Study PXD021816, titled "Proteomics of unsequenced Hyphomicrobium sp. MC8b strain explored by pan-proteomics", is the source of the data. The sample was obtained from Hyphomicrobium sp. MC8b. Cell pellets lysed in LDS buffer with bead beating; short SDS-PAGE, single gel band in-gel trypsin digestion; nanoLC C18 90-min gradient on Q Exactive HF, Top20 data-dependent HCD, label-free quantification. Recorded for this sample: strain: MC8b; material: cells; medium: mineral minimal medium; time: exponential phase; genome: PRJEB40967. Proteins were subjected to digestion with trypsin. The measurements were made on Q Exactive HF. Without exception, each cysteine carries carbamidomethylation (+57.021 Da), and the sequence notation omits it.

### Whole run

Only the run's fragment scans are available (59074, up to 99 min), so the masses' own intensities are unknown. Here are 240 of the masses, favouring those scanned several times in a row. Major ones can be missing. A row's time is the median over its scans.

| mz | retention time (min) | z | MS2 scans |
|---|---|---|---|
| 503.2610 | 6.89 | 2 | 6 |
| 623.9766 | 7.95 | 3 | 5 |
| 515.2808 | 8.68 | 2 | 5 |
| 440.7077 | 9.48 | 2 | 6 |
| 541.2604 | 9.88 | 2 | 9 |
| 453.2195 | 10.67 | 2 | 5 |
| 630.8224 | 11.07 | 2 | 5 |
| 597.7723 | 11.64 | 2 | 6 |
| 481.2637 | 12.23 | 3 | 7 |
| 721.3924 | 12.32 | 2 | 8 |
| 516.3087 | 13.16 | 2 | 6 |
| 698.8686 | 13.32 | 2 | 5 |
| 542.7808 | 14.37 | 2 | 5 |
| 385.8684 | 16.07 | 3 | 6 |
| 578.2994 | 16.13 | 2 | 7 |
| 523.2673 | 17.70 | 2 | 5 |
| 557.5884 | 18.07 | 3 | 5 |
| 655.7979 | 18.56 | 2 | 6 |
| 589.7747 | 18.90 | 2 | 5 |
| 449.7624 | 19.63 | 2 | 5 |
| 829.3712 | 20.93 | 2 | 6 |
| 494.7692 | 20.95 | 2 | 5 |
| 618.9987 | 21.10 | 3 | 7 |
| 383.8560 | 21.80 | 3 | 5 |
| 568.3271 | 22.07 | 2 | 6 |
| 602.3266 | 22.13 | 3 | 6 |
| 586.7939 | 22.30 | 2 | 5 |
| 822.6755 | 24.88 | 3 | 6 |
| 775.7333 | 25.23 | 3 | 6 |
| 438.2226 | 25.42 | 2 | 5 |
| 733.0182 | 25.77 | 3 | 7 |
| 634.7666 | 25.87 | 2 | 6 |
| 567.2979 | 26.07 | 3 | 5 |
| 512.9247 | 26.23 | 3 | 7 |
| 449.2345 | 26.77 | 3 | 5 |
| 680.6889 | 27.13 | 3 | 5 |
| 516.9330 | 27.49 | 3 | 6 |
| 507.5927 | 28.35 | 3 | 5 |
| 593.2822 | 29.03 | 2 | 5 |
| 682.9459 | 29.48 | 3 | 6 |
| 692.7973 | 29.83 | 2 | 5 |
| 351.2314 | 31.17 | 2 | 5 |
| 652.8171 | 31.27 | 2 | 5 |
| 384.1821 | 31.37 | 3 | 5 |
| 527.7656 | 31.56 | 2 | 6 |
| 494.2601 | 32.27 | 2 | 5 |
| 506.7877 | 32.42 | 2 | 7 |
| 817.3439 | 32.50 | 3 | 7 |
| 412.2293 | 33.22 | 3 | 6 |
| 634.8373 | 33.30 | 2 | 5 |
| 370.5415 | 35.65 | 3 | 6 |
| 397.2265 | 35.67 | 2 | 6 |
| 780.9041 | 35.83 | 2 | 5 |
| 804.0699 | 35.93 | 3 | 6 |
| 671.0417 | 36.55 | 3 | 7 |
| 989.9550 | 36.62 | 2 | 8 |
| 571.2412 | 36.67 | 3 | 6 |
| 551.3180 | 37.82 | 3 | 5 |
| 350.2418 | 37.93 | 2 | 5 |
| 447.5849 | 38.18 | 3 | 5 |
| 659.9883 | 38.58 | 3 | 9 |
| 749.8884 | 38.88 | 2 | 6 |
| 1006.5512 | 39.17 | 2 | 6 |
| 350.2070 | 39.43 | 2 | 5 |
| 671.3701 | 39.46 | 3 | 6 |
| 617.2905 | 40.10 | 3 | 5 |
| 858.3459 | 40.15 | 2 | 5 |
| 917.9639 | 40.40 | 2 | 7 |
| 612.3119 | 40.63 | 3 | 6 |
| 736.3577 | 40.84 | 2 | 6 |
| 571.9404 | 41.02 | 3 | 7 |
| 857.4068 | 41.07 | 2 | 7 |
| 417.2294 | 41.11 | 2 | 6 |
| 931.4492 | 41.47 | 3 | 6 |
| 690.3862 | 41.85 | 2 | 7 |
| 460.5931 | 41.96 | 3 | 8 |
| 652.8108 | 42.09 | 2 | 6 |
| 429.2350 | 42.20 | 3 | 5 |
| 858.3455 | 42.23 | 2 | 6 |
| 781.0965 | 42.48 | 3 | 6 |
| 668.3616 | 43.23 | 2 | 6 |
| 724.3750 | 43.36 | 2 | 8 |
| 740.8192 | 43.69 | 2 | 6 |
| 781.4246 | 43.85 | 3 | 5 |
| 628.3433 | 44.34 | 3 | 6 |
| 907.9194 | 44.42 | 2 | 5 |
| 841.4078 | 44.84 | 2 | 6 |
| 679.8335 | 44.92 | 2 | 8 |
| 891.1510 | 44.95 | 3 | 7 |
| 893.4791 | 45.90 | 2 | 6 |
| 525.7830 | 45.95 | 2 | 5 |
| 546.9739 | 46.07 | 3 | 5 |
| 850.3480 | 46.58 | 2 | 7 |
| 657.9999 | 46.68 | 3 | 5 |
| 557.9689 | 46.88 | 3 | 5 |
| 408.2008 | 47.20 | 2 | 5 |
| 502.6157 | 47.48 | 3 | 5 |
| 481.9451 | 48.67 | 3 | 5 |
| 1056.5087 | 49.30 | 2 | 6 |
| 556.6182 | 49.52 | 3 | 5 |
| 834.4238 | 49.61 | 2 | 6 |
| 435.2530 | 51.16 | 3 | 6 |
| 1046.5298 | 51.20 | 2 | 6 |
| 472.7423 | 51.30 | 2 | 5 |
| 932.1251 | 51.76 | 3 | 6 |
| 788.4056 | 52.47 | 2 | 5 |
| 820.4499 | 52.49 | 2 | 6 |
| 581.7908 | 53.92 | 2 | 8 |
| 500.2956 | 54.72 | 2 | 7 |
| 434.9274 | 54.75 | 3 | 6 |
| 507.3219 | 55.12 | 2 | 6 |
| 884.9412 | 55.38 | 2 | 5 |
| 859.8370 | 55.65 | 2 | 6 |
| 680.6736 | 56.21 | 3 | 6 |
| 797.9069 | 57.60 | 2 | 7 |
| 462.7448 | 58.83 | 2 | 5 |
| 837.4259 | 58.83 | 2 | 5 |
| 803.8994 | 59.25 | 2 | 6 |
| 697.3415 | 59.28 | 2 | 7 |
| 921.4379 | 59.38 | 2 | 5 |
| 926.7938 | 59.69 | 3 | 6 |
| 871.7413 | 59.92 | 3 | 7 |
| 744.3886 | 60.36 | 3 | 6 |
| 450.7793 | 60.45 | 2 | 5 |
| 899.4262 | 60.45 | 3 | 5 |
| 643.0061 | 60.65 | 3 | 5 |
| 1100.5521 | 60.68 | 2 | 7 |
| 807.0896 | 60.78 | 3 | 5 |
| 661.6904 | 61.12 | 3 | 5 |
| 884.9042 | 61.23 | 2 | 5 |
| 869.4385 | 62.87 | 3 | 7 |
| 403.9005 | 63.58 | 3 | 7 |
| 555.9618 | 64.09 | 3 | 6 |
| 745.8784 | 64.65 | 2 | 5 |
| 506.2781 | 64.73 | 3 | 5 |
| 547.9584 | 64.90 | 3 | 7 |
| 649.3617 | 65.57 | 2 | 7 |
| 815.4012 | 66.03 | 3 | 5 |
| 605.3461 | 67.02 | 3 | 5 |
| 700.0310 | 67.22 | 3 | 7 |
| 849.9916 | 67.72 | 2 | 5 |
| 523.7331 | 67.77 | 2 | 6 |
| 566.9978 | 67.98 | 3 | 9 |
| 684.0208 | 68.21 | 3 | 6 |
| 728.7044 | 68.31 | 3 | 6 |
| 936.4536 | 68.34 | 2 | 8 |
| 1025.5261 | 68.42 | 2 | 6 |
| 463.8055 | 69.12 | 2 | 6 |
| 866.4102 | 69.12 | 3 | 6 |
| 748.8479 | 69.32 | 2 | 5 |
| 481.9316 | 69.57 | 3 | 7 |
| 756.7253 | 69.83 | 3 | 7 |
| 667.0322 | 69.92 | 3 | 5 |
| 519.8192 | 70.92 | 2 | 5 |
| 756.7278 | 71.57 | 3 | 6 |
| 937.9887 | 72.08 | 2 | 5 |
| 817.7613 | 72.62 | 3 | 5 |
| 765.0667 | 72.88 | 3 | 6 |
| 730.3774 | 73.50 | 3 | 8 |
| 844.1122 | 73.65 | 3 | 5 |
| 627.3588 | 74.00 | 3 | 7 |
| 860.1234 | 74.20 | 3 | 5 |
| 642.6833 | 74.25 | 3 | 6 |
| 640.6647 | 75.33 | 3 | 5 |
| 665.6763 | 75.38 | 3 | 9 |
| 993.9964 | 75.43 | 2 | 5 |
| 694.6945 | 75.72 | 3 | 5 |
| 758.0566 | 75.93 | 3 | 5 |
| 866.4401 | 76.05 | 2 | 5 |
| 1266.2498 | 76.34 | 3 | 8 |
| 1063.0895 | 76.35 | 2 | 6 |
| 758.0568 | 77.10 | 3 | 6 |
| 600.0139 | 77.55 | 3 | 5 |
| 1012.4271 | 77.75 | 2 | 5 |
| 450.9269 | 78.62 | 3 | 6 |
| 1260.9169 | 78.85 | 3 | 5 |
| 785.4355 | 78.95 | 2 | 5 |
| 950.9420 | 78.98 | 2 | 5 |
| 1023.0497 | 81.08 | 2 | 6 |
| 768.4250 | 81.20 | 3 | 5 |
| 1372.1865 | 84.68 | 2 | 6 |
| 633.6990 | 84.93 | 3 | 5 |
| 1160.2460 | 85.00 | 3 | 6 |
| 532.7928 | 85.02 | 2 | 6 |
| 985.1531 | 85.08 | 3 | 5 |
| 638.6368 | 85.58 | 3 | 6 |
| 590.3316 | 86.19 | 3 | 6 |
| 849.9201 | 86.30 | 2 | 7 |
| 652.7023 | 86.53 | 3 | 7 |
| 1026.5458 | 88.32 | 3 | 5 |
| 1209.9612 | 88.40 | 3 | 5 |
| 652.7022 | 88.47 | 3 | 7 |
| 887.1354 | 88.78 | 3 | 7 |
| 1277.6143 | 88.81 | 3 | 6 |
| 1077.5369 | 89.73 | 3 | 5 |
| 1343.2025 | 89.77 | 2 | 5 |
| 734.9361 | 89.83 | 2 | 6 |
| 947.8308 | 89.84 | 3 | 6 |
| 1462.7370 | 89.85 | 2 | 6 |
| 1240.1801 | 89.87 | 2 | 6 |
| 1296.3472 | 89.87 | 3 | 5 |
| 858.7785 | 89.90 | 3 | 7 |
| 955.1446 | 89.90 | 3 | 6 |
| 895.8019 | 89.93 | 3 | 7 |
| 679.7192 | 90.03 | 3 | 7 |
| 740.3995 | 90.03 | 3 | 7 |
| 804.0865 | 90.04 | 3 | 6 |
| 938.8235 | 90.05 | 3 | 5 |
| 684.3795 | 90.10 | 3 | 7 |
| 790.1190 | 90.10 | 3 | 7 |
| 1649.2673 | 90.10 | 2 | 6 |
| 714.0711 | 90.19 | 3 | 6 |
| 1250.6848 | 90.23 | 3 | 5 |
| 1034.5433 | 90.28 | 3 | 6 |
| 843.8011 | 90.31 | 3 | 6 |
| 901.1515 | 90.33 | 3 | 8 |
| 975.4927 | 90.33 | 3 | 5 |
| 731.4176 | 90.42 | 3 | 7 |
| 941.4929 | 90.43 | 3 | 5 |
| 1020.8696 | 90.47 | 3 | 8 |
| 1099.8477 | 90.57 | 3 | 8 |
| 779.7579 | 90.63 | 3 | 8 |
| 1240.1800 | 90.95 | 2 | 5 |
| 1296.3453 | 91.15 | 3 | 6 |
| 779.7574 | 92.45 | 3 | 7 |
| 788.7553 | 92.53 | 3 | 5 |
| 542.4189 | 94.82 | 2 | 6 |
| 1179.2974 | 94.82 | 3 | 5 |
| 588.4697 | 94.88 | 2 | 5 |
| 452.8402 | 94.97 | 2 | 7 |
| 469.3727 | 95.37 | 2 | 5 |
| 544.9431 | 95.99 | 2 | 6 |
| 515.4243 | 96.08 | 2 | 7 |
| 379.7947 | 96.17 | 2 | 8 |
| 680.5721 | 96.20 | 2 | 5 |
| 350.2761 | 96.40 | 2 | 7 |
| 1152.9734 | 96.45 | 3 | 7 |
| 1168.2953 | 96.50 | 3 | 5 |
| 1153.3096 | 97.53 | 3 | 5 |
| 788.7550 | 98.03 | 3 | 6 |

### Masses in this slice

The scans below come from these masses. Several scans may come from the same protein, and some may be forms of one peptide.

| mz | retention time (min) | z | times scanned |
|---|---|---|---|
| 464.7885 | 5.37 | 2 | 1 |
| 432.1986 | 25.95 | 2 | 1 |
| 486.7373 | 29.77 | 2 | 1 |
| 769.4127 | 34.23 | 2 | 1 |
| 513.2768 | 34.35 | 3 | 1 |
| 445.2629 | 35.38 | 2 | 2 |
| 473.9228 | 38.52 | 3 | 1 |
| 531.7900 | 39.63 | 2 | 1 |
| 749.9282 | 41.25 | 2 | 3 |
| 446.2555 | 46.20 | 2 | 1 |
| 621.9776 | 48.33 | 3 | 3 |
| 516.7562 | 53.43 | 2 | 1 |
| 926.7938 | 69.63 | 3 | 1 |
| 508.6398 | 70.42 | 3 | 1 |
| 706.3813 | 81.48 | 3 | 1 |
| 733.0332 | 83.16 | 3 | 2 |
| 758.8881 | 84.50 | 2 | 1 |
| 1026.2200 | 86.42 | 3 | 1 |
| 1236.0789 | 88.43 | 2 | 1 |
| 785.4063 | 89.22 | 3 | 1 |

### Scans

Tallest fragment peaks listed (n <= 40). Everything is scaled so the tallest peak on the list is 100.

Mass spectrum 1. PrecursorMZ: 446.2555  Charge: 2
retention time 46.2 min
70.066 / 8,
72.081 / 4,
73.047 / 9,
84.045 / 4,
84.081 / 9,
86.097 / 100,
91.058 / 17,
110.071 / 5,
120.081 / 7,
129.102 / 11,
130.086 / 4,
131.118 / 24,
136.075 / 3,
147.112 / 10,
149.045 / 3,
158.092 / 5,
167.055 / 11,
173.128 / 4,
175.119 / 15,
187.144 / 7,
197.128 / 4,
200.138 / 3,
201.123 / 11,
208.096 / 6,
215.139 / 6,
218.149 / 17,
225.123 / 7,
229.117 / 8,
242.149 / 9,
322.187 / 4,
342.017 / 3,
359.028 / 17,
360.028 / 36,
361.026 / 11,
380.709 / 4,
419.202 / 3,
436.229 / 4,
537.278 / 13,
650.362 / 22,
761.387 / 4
Hits: {"LQLTNFR": "99%"}
Explained peaks:
- imm. Q-NH3, 84.045
- imm. L/I, 86.097
- imm. F, 120.081
- y1-NH3, 158.092
- y1, 175.119
- LT-CO internal, 187.144
- LT-H2O internal, 197.128
- LT internal, 215.139
- b2-NH3, 225.123
- b2, 242.149
- y2, 322.187
- y6-H2O++, 380.709
- y3-NH3, 419.202
- y3, 436.229
- y4, 537.278
- y5, 650.362
- y6-NH3, 761.387

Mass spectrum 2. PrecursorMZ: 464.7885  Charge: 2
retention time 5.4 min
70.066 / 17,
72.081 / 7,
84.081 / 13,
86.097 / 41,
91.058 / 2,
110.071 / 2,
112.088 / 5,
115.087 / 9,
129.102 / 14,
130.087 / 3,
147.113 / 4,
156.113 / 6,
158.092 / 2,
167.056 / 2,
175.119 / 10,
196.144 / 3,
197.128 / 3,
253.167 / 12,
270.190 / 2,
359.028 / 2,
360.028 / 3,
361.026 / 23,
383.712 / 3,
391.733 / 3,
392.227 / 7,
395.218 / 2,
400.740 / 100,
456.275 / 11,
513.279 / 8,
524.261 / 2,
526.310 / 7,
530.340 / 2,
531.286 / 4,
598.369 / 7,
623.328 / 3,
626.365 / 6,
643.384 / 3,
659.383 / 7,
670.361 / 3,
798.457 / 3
Hits: {"IRENLRK": "98%"}
Protein: Protein-export membrane protein SecF (secF, A0A1I7NEQ1, Hyphomicrobium facile)
Explained peaks:
- imm. K-NH3, 84.081
- imm. L/I, 86.097
- imm. R-NH3, 112.088
- y1-H2O, 129.102
- y1-NH3, 130.087
- y1, 147.113
- b2-NH3, 253.167
- b2, 270.190
- b6++, 391.733
- precursor-NH3++, 456.275
- b4, 513.279
- y4, 530.340
- a5, 598.369
- b5, 626.365
- y5, 659.383
- y6-NH3, 798.457

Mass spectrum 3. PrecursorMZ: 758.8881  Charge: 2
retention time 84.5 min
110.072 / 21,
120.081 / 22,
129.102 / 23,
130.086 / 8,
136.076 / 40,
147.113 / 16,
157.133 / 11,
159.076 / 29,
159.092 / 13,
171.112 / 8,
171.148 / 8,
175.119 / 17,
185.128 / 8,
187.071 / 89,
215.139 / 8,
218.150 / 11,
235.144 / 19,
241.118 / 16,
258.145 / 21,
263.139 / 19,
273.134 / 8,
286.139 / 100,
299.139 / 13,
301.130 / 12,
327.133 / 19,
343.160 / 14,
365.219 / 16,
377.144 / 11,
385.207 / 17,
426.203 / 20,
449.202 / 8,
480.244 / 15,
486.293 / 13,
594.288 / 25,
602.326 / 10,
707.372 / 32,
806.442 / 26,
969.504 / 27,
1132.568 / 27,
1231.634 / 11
Hits: {"DAVVYYVLNDFAK": "99%"}
Protein: Peptidyl-tRNA hydrolase (pth, N0B795, Hyphomicrobium denitrificans)
Explained peaks:
- imm. F, 120.081
- y1-H2O, 129.102
- y1-NH3, 130.086
- imm. Y, 136.076
- y1, 147.113
- a2, 159.076
- AV internal, 171.112
- b2, 187.071
- y2, 218.150
- VY-CO internal, 235.144
- a3, 258.145
- VY internal, 263.139
- b3, 286.139
- YY-CO internal, 299.139
- YY internal, 327.133
- LND internal, 343.160
- y3, 365.219
- NDF internal, 377.144
- b4, 385.207
- VYY internal, 426.203
- y4, 480.244
- y5, 594.288
- y6, 707.372
- y7, 806.442
- y8, 969.504
- y9, 1132.568
- y10, 1231.634

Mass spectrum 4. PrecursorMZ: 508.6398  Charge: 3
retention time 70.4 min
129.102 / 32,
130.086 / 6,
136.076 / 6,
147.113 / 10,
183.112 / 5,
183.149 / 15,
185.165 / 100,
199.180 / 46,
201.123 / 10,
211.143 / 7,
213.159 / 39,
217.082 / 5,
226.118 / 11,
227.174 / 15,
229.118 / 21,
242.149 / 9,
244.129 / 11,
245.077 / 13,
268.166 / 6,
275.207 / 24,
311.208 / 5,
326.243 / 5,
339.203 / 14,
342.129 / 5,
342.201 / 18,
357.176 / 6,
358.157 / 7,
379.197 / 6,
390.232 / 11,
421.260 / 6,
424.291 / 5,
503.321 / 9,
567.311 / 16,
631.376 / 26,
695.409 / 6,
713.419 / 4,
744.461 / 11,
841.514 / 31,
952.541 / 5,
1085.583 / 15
Hits: {"IVLLDEPLGALDKK": "99%"}
Protein: Spermidine/putrescine import ATP-binding protein PotA (potA, N0B6Z1, Hyphomicrobium denitrificans)
Explained peaks:
- y1-H2O, 129.102
- y1-NH3, 130.086
- y1, 147.113
- PL-CO internal, 183.149
- a2, 185.165
- LL-CO internal, 199.180
- LD-CO internal, 201.123
- PL internal, 211.143
- b2, 213.159
- DE-CO internal, 217.082
- LL internal, 227.174
- LD internal, 229.118
- LGA internal, 242.149
- DK internal, 244.129
- DE internal, 245.077
- PLG internal, 268.166
- y2, 275.207
- b3, 326.243
- PLGA internal, 339.203
- DEP internal, 342.129
- LLD internal, 342.201
- GALD internal, 357.176
- y3, 390.232
- y8++, 421.260
- y4, 503.321
- PLGALD internal, 567.311
- y6, 631.376
- y7, 744.461
- y8, 841.514
- y9-H2O, 952.541
- y10, 1085.583

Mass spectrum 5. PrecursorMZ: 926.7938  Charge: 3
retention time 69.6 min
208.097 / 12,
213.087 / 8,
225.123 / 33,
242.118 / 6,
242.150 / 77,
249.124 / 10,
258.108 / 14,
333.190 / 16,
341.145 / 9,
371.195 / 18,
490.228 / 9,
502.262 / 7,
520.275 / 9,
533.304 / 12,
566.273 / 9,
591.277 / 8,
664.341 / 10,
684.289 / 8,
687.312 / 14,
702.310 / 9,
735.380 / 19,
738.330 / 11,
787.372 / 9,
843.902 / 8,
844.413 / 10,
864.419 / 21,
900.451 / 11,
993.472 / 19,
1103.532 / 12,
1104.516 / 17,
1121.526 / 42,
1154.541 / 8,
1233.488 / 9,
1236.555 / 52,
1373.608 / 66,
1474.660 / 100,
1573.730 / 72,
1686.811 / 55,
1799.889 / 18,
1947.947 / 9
Hits: {"IQETTGTTFIIVTHDQEEAMTVASR": "99%"}
Protein: Spermidine/putrescine import ATP-binding protein PotA (potA, N0B6Z1, Hyphomicrobium denitrificans)
Explained peaks:
- b2-NH3, 225.123
- b2, 242.150
- TF internal, 249.124
- QE internal, 258.108
- y3, 333.190
- b3, 371.195
- y5, 533.304
- y6, 664.341
- y12++, 687.312
- y7, 735.380
- y14++, 787.372
- y15++, 843.902
- y8, 864.419
- y16++, 900.451
- y9, 993.472
- y20++, 1103.532
- y10-NH3, 1104.516
- y10, 1121.526
- y11, 1236.555
- y12, 1373.608
- y13, 1474.660
- y14, 1573.730
- y15, 1686.811
- y16, 1799.889

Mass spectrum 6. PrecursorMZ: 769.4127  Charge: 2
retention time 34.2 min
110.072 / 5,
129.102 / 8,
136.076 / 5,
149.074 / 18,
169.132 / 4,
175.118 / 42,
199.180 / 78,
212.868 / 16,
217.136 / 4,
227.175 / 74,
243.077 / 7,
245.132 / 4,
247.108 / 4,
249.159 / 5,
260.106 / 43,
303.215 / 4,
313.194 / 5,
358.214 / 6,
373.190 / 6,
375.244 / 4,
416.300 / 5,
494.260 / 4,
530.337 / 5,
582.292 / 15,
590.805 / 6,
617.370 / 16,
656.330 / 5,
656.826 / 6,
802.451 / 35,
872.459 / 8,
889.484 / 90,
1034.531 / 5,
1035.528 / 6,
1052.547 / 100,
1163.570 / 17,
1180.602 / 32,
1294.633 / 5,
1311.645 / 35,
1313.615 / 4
Hits: {"LLMQYSGQSNLKR": "99%"}
Protein: Aldehyde dehydrogenase (HYPDE_32908, N0B411, Hyphomicrobium denitrificans)
Explained peaks:
- imm. Y, 136.076
- y1, 175.118
- a2, 199.180
- LM-CO internal, 217.136
- b2, 227.175
- LM internal, 245.132
- MQ internal, 260.106
- y2, 303.215
- b3, 358.214
- LMQ internal, 373.190
- y3, 416.300
- y4, 530.337
- y10-NH3++, 582.292
- y10++, 590.805
- y5, 617.370
- y11++, 656.330
- y11++ 13C, 656.826
- y7, 802.451
- y8-NH3, 872.459
- y8, 889.484
- y9-H2O, 1034.531
- y9-NH3, 1035.528
- y9, 1052.547
- y10-NH3, 1163.570
- y10, 1180.602
- y11, 1311.645

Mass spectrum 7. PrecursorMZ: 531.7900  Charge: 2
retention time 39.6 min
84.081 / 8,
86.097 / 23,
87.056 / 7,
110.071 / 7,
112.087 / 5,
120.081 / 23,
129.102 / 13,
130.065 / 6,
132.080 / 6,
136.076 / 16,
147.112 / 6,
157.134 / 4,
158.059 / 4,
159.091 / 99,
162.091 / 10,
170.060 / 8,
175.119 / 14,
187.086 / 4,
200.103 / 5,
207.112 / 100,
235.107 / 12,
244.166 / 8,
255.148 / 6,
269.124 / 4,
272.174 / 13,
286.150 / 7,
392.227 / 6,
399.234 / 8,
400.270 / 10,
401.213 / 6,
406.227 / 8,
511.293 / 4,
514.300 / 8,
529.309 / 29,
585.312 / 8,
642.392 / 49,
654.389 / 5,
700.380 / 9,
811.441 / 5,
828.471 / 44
Hits: {"SFWIERPK": "99%"}
Protein: Glucans biosynthesis protein (SAMN04488557_3724, A0A1I7NV53, Hyphomicrobium facile)
Explained peaks:
- imm. K-NH3, 84.081
- imm. L/I, 86.097
- imm. R-NH3, 112.087
- imm. F, 120.081
- y1-H2O, 129.102
- y1, 147.112
- imm. W, 159.091
- a2, 207.112
- b2, 235.107
- y2, 244.166
- ER internal, 286.150
- IER internal, 399.234
- y3, 400.270
- y6-NH3++, 406.227
- y4-H2O, 511.293
- y4, 529.309
- WIER internal, 585.312
- y5, 642.392
- y6-NH3, 811.441
- y6, 828.471

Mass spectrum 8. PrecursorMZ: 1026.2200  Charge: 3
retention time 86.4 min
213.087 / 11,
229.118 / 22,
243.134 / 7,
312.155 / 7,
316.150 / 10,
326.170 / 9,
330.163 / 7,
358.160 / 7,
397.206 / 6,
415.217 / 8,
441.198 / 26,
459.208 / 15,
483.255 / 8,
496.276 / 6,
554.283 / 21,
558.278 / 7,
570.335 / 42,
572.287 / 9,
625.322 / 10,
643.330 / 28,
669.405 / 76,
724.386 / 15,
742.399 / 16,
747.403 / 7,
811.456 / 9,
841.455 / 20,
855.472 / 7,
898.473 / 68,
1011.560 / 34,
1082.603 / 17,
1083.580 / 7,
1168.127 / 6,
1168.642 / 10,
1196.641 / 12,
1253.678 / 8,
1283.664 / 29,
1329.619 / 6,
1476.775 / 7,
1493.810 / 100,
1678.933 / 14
Hits: {"DIETLAVLESLDVGKPISNALGGDVPNAIR": "99%"}
Protein: a variant or close relative of Aldehyde dehydrogenase (HYPDE_32908, N0B411, Hyphomicrobium denitrificans)
Explained peaks:
- b2, 229.118
- IE internal, 243.134
- DVP internal, 312.155
- SLD internal, 316.150
- a3, 330.163
- b3, 358.160
- ETLA internal, 415.217
- b4-H2O, 441.198
- b4, 459.208
- PISNA internal, 483.255
- b5-H2O, 554.283
- y5, 570.335
- b5, 572.287
- b6-H2O, 625.322
- b6, 643.330
- y6, 669.405
- b7-H2O, 724.386
- b7, 742.399
- y15++, 747.403
- y16++, 811.456
- y8, 841.455
- b8, 855.472
- y9, 898.473
- y10, 1011.560
- y11, 1082.603
- y23++, 1168.127
- y12, 1196.641
- y13, 1283.664
- y15-NH3, 1476.775
- y15, 1493.810
- y17, 1678.933

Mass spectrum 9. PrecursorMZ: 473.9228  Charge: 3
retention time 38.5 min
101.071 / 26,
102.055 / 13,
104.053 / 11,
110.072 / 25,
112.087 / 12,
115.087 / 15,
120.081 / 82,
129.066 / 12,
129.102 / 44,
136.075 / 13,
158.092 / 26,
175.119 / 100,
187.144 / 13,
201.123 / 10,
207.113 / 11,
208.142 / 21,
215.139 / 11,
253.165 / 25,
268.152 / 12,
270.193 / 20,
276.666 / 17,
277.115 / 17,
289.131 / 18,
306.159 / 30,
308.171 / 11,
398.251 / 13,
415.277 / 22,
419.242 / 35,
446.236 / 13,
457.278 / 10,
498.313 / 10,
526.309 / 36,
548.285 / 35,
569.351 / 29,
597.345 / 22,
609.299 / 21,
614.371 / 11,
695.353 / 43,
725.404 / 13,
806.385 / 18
Hits: {"LRQQAQFELMR": "99%"}
Protein: Spermidine/putrescine import ATP-binding protein PotA (potA, N0B6Z1, Hyphomicrobium denitrificans)
Explained peaks:
- imm. Q, 101.071
- imm. E, 102.055
- imm. M, 104.053
- imm. R-NH3, 112.087
- imm. F, 120.081
- y1-NH3, 158.092
- y1, 175.119
- b2-NH3, 253.165
- b2, 270.193
- FE internal, 277.115
- y2-NH3, 289.131
- y2, 306.159
- b3, 398.251
- y3, 419.242
- a4, 498.313
- b4, 526.309
- y4, 548.285
- a5, 569.351
- b5, 597.345
- y5, 695.353
- b6, 725.404
- y6-NH3, 806.385

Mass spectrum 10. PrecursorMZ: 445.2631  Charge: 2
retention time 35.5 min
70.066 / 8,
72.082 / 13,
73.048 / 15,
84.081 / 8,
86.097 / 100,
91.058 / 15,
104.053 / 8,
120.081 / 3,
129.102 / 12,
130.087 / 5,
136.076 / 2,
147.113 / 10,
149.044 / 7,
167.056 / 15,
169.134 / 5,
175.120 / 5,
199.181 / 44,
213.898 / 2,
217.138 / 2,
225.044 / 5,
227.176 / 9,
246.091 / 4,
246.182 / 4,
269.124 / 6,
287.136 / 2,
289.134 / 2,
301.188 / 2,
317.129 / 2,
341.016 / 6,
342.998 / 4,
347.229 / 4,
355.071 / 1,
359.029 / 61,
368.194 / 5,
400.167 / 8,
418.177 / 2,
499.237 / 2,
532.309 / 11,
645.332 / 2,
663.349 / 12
Hits: no confident match

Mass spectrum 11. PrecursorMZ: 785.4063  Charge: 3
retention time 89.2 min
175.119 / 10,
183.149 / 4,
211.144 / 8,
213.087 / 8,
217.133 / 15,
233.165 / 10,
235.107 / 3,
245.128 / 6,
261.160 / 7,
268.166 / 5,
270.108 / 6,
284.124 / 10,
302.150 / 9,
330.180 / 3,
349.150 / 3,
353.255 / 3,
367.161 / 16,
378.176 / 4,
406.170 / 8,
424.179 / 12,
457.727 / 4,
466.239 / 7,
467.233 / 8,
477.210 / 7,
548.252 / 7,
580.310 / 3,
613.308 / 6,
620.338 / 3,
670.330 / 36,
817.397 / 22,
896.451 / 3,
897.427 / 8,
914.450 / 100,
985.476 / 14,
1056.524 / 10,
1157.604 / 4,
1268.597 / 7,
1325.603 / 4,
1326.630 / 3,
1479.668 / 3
Hits: {"LFSFGPLIGPGPDAAPFGFSGFR": "99%"}
Protein: Glucans biosynthesis protein (SAMN04488557_3724, A0A1I7NV53, Hyphomicrobium facile)
Explained peaks:
- y1, 175.119
- PL-CO internal, 183.149
- PL internal, 211.144
- PD internal, 213.087
- PF-CO internal, 217.133
- a2, 233.165
- FS internal, 235.107
- PF internal, 245.128
- b2, 261.160
- GPL internal, 268.166
- GPD internal, 270.108
- PDA internal, 284.124
- FGP internal, 302.150
- b3-H2O, 330.180
- GFSG internal, 349.150
- PGPD internal, 367.161
- y8++, 457.727
- y4, 466.239
- y5, 613.308
- y6, 670.330
- y7, 817.397
- y8-NH3, 897.427
- y8, 914.450
- y10, 1056.524
- y12, 1268.597

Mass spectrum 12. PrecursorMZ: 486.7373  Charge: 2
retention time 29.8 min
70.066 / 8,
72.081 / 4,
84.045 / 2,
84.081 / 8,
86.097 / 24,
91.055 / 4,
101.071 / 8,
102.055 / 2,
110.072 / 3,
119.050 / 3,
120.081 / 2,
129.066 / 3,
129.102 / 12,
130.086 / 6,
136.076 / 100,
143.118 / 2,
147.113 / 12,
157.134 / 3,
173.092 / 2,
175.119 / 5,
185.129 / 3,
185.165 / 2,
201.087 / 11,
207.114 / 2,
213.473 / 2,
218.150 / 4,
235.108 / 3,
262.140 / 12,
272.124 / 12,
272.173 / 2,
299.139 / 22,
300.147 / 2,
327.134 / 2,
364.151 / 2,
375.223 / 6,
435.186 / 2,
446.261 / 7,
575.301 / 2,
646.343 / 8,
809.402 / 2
Hits: {"YYAEALDK": "99%"}
Protein: Aldehyde dehydrogenase (HYPDE_32908, N0B411, Hyphomicrobium denitrificans)
Explained peaks:
- imm. E-H2O, 84.045
- imm. K-NH3, 84.081
- imm. L/I, 86.097
- imm. E, 102.055
- y1-H2O, 129.102
- y1-NH3, 130.086
- imm. Y, 136.076
- y1, 147.113
- AL-CO internal, 157.134
- AE-CO internal, 173.092
- AL internal, 185.129
- AE internal, 201.087
- YA-CO internal, 207.114
- YA internal, 235.108
- y2, 262.140
- AEA internal, 272.124
- a2, 299.139
- b2, 327.134
- YAE internal, 364.151
- y3, 375.223
- YAEA internal, 435.186
- y4, 446.261
- y5, 575.301
- y6, 646.343
- y7, 809.402

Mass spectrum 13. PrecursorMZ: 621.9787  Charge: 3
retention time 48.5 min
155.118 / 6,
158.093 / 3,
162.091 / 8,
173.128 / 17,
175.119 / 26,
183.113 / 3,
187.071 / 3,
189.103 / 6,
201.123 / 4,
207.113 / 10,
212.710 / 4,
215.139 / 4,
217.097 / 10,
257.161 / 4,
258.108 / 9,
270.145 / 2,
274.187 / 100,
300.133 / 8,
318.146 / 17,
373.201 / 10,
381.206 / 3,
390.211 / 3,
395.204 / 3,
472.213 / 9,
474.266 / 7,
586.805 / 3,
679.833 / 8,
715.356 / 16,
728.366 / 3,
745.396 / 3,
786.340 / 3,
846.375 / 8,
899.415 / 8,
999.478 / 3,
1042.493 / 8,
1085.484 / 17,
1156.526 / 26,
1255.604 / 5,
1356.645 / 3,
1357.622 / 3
Hits: {"FSTVAGELGAADAERDVR": "90%"}
Explained peaks:
- y1-NH3, 158.093
- TV-CO internal, 173.128
- y1, 175.119
- TV-H2O internal, 183.113
- GE internal, 187.071
- TV internal, 201.123
- a2, 207.113
- b2-H2O, 217.097
- y2-NH3, 257.161
- AGE internal, 258.108
- y2, 274.187
- b3-H2O, 318.146
- y6++, 373.201
- DAER internal, 472.213
- y11++, 586.805
- y13++, 679.833
- y14++, 715.356
- y6-NH3, 728.366
- y6, 745.396
- y10-NH3, 1042.493

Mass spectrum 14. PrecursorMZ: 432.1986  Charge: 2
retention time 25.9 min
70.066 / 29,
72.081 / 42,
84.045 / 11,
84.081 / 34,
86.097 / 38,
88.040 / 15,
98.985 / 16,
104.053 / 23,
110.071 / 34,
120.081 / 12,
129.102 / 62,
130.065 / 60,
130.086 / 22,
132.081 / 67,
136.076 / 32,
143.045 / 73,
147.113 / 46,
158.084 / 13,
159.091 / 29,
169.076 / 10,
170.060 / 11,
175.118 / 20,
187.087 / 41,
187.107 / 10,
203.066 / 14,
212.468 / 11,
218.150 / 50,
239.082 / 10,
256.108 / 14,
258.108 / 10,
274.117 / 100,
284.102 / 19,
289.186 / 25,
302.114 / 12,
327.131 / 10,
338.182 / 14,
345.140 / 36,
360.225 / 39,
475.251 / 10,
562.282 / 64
Hits: {"DWSDAAAK": "99%"}
Protein: Protein-export membrane protein SecF (secF, A0A1I7NEQ1, Hyphomicrobium facile)
Explained peaks:
- imm. K-NH3, 84.081
- a1, 88.040
- y1-H2O, 129.102
- y1-NH3, 130.086
- y1, 147.113
- imm. W, 159.091
- y2, 218.150
- DAA internal, 258.108
- a2, 274.117
- b2-H2O, 284.102
- y3, 289.186
- b2, 302.114
- SDAA internal, 345.140
- y4, 360.225
- y5, 475.251
- y6, 562.282

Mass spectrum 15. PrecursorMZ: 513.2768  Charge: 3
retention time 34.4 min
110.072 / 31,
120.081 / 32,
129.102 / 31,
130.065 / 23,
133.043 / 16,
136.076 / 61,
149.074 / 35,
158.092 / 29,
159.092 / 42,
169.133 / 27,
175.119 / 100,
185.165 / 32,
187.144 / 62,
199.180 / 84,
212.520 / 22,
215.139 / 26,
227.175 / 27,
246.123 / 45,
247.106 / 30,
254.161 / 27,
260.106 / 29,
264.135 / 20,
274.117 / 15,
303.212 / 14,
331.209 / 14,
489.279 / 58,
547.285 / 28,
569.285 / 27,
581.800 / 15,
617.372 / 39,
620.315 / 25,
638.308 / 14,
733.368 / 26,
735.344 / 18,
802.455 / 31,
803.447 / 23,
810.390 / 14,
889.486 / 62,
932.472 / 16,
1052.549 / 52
Same neutral mass as scan 6, in a different charge state and at about the same time. Recurring here: scan 6's b2, y1, y2, y5, y7, y8 and y9.
Hits: {"LLMQYSGQSNLKR": "99%"}
Protein: Aldehyde dehydrogenase (HYPDE_32908, N0B411, Hyphomicrobium denitrificans)
Explained peaks:
- imm. Y, 136.076
- y1-NH3, 158.092
- y1, 175.119
- a2, 199.180
- b2, 227.175
- y2, 303.212
- y10-H2O++, 581.800
- y5, 617.372
- y7, 802.455
- y8, 889.486
- y9, 1052.549
Looks chimeric with: RPWECADMSQVR [z=3] - b2 254.161, y4 489.279, b4 569.285, y5 620.315, y6 735.344

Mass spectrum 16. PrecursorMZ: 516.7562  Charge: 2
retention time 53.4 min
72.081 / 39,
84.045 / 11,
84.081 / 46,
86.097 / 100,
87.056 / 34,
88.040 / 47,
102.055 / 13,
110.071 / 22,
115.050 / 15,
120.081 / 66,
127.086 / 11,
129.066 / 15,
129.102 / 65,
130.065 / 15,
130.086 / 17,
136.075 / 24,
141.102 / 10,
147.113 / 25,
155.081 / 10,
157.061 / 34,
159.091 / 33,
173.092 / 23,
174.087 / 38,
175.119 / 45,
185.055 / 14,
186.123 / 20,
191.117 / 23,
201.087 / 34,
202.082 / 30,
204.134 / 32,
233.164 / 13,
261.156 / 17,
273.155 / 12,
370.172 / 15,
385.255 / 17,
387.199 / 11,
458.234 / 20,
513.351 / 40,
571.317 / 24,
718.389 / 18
Hits: unknown

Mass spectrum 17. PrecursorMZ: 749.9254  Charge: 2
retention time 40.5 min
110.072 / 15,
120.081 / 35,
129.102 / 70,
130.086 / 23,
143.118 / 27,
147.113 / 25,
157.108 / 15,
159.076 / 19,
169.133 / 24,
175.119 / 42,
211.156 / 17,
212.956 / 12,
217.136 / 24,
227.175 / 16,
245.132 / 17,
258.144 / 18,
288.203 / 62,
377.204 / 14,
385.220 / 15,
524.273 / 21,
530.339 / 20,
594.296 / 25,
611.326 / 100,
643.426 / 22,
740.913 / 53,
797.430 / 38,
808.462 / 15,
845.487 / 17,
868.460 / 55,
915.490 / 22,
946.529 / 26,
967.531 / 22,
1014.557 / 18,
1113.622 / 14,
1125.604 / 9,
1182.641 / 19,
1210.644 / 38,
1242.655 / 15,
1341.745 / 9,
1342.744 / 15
Hits: {"RVEVVGPAVSSELR with an M+1 precursor": "99%"}
Protein: Protein-export membrane protein SecF (secF, A0A1I7NEQ1, Hyphomicrobium facile)
Explained peaks:
- y1-H2O, 157.108
- y1, 175.119
- AVS internal, 258.144
- y2, 288.203
- b3, 385.220
- precursor-NH3++, 740.913
- b8, 808.462
- y9, 915.490
- y10, 1014.557
- y11, 1113.622
- a12, 1182.641
- b12, 1210.644
- y12, 1242.655
- y13, 1341.745
- y13 13C, 1342.744

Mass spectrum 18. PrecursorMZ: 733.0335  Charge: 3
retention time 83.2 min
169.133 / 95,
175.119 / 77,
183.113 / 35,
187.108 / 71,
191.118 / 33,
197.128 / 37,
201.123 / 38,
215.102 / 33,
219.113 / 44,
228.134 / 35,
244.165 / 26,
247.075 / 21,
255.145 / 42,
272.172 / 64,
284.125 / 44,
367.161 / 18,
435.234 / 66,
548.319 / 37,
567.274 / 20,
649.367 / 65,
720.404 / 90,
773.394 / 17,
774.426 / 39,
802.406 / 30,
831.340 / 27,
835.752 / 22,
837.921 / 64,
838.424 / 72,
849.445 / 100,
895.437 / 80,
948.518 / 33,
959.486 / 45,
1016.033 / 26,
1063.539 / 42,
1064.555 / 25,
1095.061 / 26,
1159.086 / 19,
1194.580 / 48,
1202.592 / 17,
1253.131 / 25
Hits: {"FAIAPGETTVM(+15.99)DVEATLYPR": "65%", "FAIAP(+15.99)GETTVMDVEATLYPR": "35%"}
Protein: Glucans biosynthesis protein (SAMN04488557_3724, A0A1I7NV53, Hyphomicrobium facile)
Explained peaks, taking the likeliest candidate:
- y1, 175.119
- a2, 191.118
- b2, 219.113
- y2-NH3, 255.145
- y2, 272.172
- PGE internal, 284.125
- y3, 435.234
- y4, 548.319
- y5, 649.367
- y6, 720.404
- y7, 849.445
- y8, 948.518
- y9, 1063.539

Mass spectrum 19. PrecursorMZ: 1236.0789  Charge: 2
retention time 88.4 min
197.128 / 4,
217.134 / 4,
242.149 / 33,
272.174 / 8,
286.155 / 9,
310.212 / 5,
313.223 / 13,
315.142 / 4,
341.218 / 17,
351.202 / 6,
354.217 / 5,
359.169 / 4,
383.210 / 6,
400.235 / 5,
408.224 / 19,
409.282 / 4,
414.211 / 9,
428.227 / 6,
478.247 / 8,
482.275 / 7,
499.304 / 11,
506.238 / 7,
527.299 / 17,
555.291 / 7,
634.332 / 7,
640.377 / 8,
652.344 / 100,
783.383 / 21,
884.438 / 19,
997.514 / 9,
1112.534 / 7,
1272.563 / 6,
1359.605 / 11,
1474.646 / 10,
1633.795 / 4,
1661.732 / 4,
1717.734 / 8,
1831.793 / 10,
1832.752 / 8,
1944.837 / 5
Hits: {"AGLVWINGWDSCDITMPFGGFK": "50%", "AGLVWINGWDSCDLTMPFGGFK": "50%"}
Protein: Aldehyde dehydrogenase (HYPDE_32908, N0B411, Hyphomicrobium denitrificans)
Explained peaks, taking the likeliest candidate:
- b3, 242.149
- VW internal, 286.155
- a4, 313.223
- b4, 341.218
- y3, 351.202
- PFGG internal, 359.169
- y4, 408.224
- WIN internal, 414.211
- a5, 499.304
- PFGGF internal, 506.238
- b5, 527.299
- y5, 555.291
- b6, 640.377
- y6, 652.344
- y7, 783.383
- y8, 884.438
- b9, 997.514
- b10, 1112.534
- y11, 1272.563
- b12, 1359.605
- b13, 1474.646
- y15, 1717.734
- y16, 1831.793
- y17, 1944.837

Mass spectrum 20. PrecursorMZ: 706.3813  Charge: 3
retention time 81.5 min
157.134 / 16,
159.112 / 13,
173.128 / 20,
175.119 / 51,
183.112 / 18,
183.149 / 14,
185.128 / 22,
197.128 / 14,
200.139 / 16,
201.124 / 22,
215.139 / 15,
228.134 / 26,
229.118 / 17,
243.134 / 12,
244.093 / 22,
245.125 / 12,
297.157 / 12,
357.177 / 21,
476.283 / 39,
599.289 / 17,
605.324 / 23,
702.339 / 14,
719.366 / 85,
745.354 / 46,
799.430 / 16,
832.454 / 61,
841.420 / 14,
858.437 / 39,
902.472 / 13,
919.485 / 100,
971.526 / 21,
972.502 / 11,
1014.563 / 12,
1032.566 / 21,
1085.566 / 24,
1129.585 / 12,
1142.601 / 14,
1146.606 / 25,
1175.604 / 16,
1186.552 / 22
Hits: {"KMELNELLNLSINETLSR": "99%"}
Protein: Protein-export membrane protein SecF (secF, A0A1I7NEQ1, Hyphomicrobium facile) (or a close relative)
Explained peaks:
- LS-CO internal, 173.128
- y1, 175.119
- LS-H2O internal, 183.112
- TL-H2O internal, 197.128
- LN-CO internal, 200.139
- LS internal, 201.124
- TL internal, 215.139
- LN internal, 228.134
- EL internal, 243.134
- NE internal, 244.093
- y2-NH3, 245.125
- ELN internal, 357.177
- y4, 476.283
- b5-NH3, 599.289
- y5, 605.324
- y6-NH3, 702.339
- y6, 719.366
- b6, 745.354
- y14-H2O++, 799.430
- y7, 832.454
- b7-NH3, 841.420
- b7, 858.437
- y8, 919.485
- b8, 971.526
- y9-H2O, 1014.563
- y9, 1032.566
- b9, 1085.566
- y10-NH3, 1129.585
- y10, 1146.606

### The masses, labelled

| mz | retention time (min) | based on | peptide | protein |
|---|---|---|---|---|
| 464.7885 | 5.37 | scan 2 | IRENLRK | secF |
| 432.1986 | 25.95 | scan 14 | DWSDAAAK | secF |
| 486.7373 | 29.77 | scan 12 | YYAEALDK | Aldehyde dehydrogenase (N0B411) |
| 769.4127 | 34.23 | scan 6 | LLMQYSGQSNLKR | Aldehyde dehydrogenase (N0B411) |
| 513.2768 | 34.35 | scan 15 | LLMQYSGQSNLKR | Aldehyde dehydrogenase (N0B411) |
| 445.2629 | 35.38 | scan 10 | unknown | - |
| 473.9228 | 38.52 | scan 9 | LRQQAQFELMR | potA |
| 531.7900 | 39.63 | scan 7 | SFWIERPK | Glucans biosynthesis protein (A0A1I7NV53) |
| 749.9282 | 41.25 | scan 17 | RVEVVGPAVSSELR with an M+1 precursor | secF |
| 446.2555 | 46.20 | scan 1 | LQLTNFR | - |
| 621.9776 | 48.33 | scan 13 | FSTVAGELGAADAERDVR | - |
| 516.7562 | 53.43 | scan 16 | unknown | - |
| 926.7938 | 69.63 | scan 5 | IQETTGTTFIIVTHDQEEAMTVASR | potA |
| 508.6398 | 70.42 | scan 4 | IVLLDEPLGALDKK | potA |
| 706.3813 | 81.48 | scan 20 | KMELNELLNLSINETLSR | secF (or a close relative) |
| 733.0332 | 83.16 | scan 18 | FAIAPGETTVM(+15.99)DVEATLYPR (site uncertain) | Glucans biosynthesis protein (A0A1I7NV53) |
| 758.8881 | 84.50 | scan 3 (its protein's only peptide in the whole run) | DAVVYYVLNDFAK | pth (rests on one peptide) |
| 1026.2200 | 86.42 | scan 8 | DIETLAVLESLDVGKPISNALGGDVPNAIR | a variant or close relative of Aldehyde dehydrogenase (N0B411) |
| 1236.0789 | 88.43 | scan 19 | AGLVWINGWDSCDITMPFGGFK (I or L uncertain) | Aldehyde dehydrogenase (N0B411) |
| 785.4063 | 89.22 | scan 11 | LFSFGPLIGPGPDAAPFGFSGFR | Glucans biosynthesis protein (A0A1I7NV53) |

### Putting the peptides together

- Scans 2, 14, 17 and 20: 4 peptides of Protein-export membrane protein SecF (secF, A0A1I7NEQ1, Hyphomicrobium facile). These scans cover residues 130-143, 221-227, 230-247 and 304-311 of its 323 residues. 1 of the peptides could also come from a close relative.
- Scans 4, 5 and 9: 3 peptides of Spermidine/putrescine import ATP-binding protein PotA (potA, N0B6Z1, Hyphomicrobium denitrificans). These scans cover residues 210-259 of its 416 residues.
- Scans 6, 8, 12, 15 and 19: 4 peptides of Aldehyde dehydrogenase (HYPDE_32908, N0B411, Hyphomicrobium denitrificans) or of its close relatives.
- Scans 7, 11 and 18: 3 peptides of Glucans biosynthesis protein (SAMN04488557_3724, A0A1I7NV53, Hyphomicrobium facile). These scans cover residues 164-186, 242-249 and 272-291 of its 547 residues.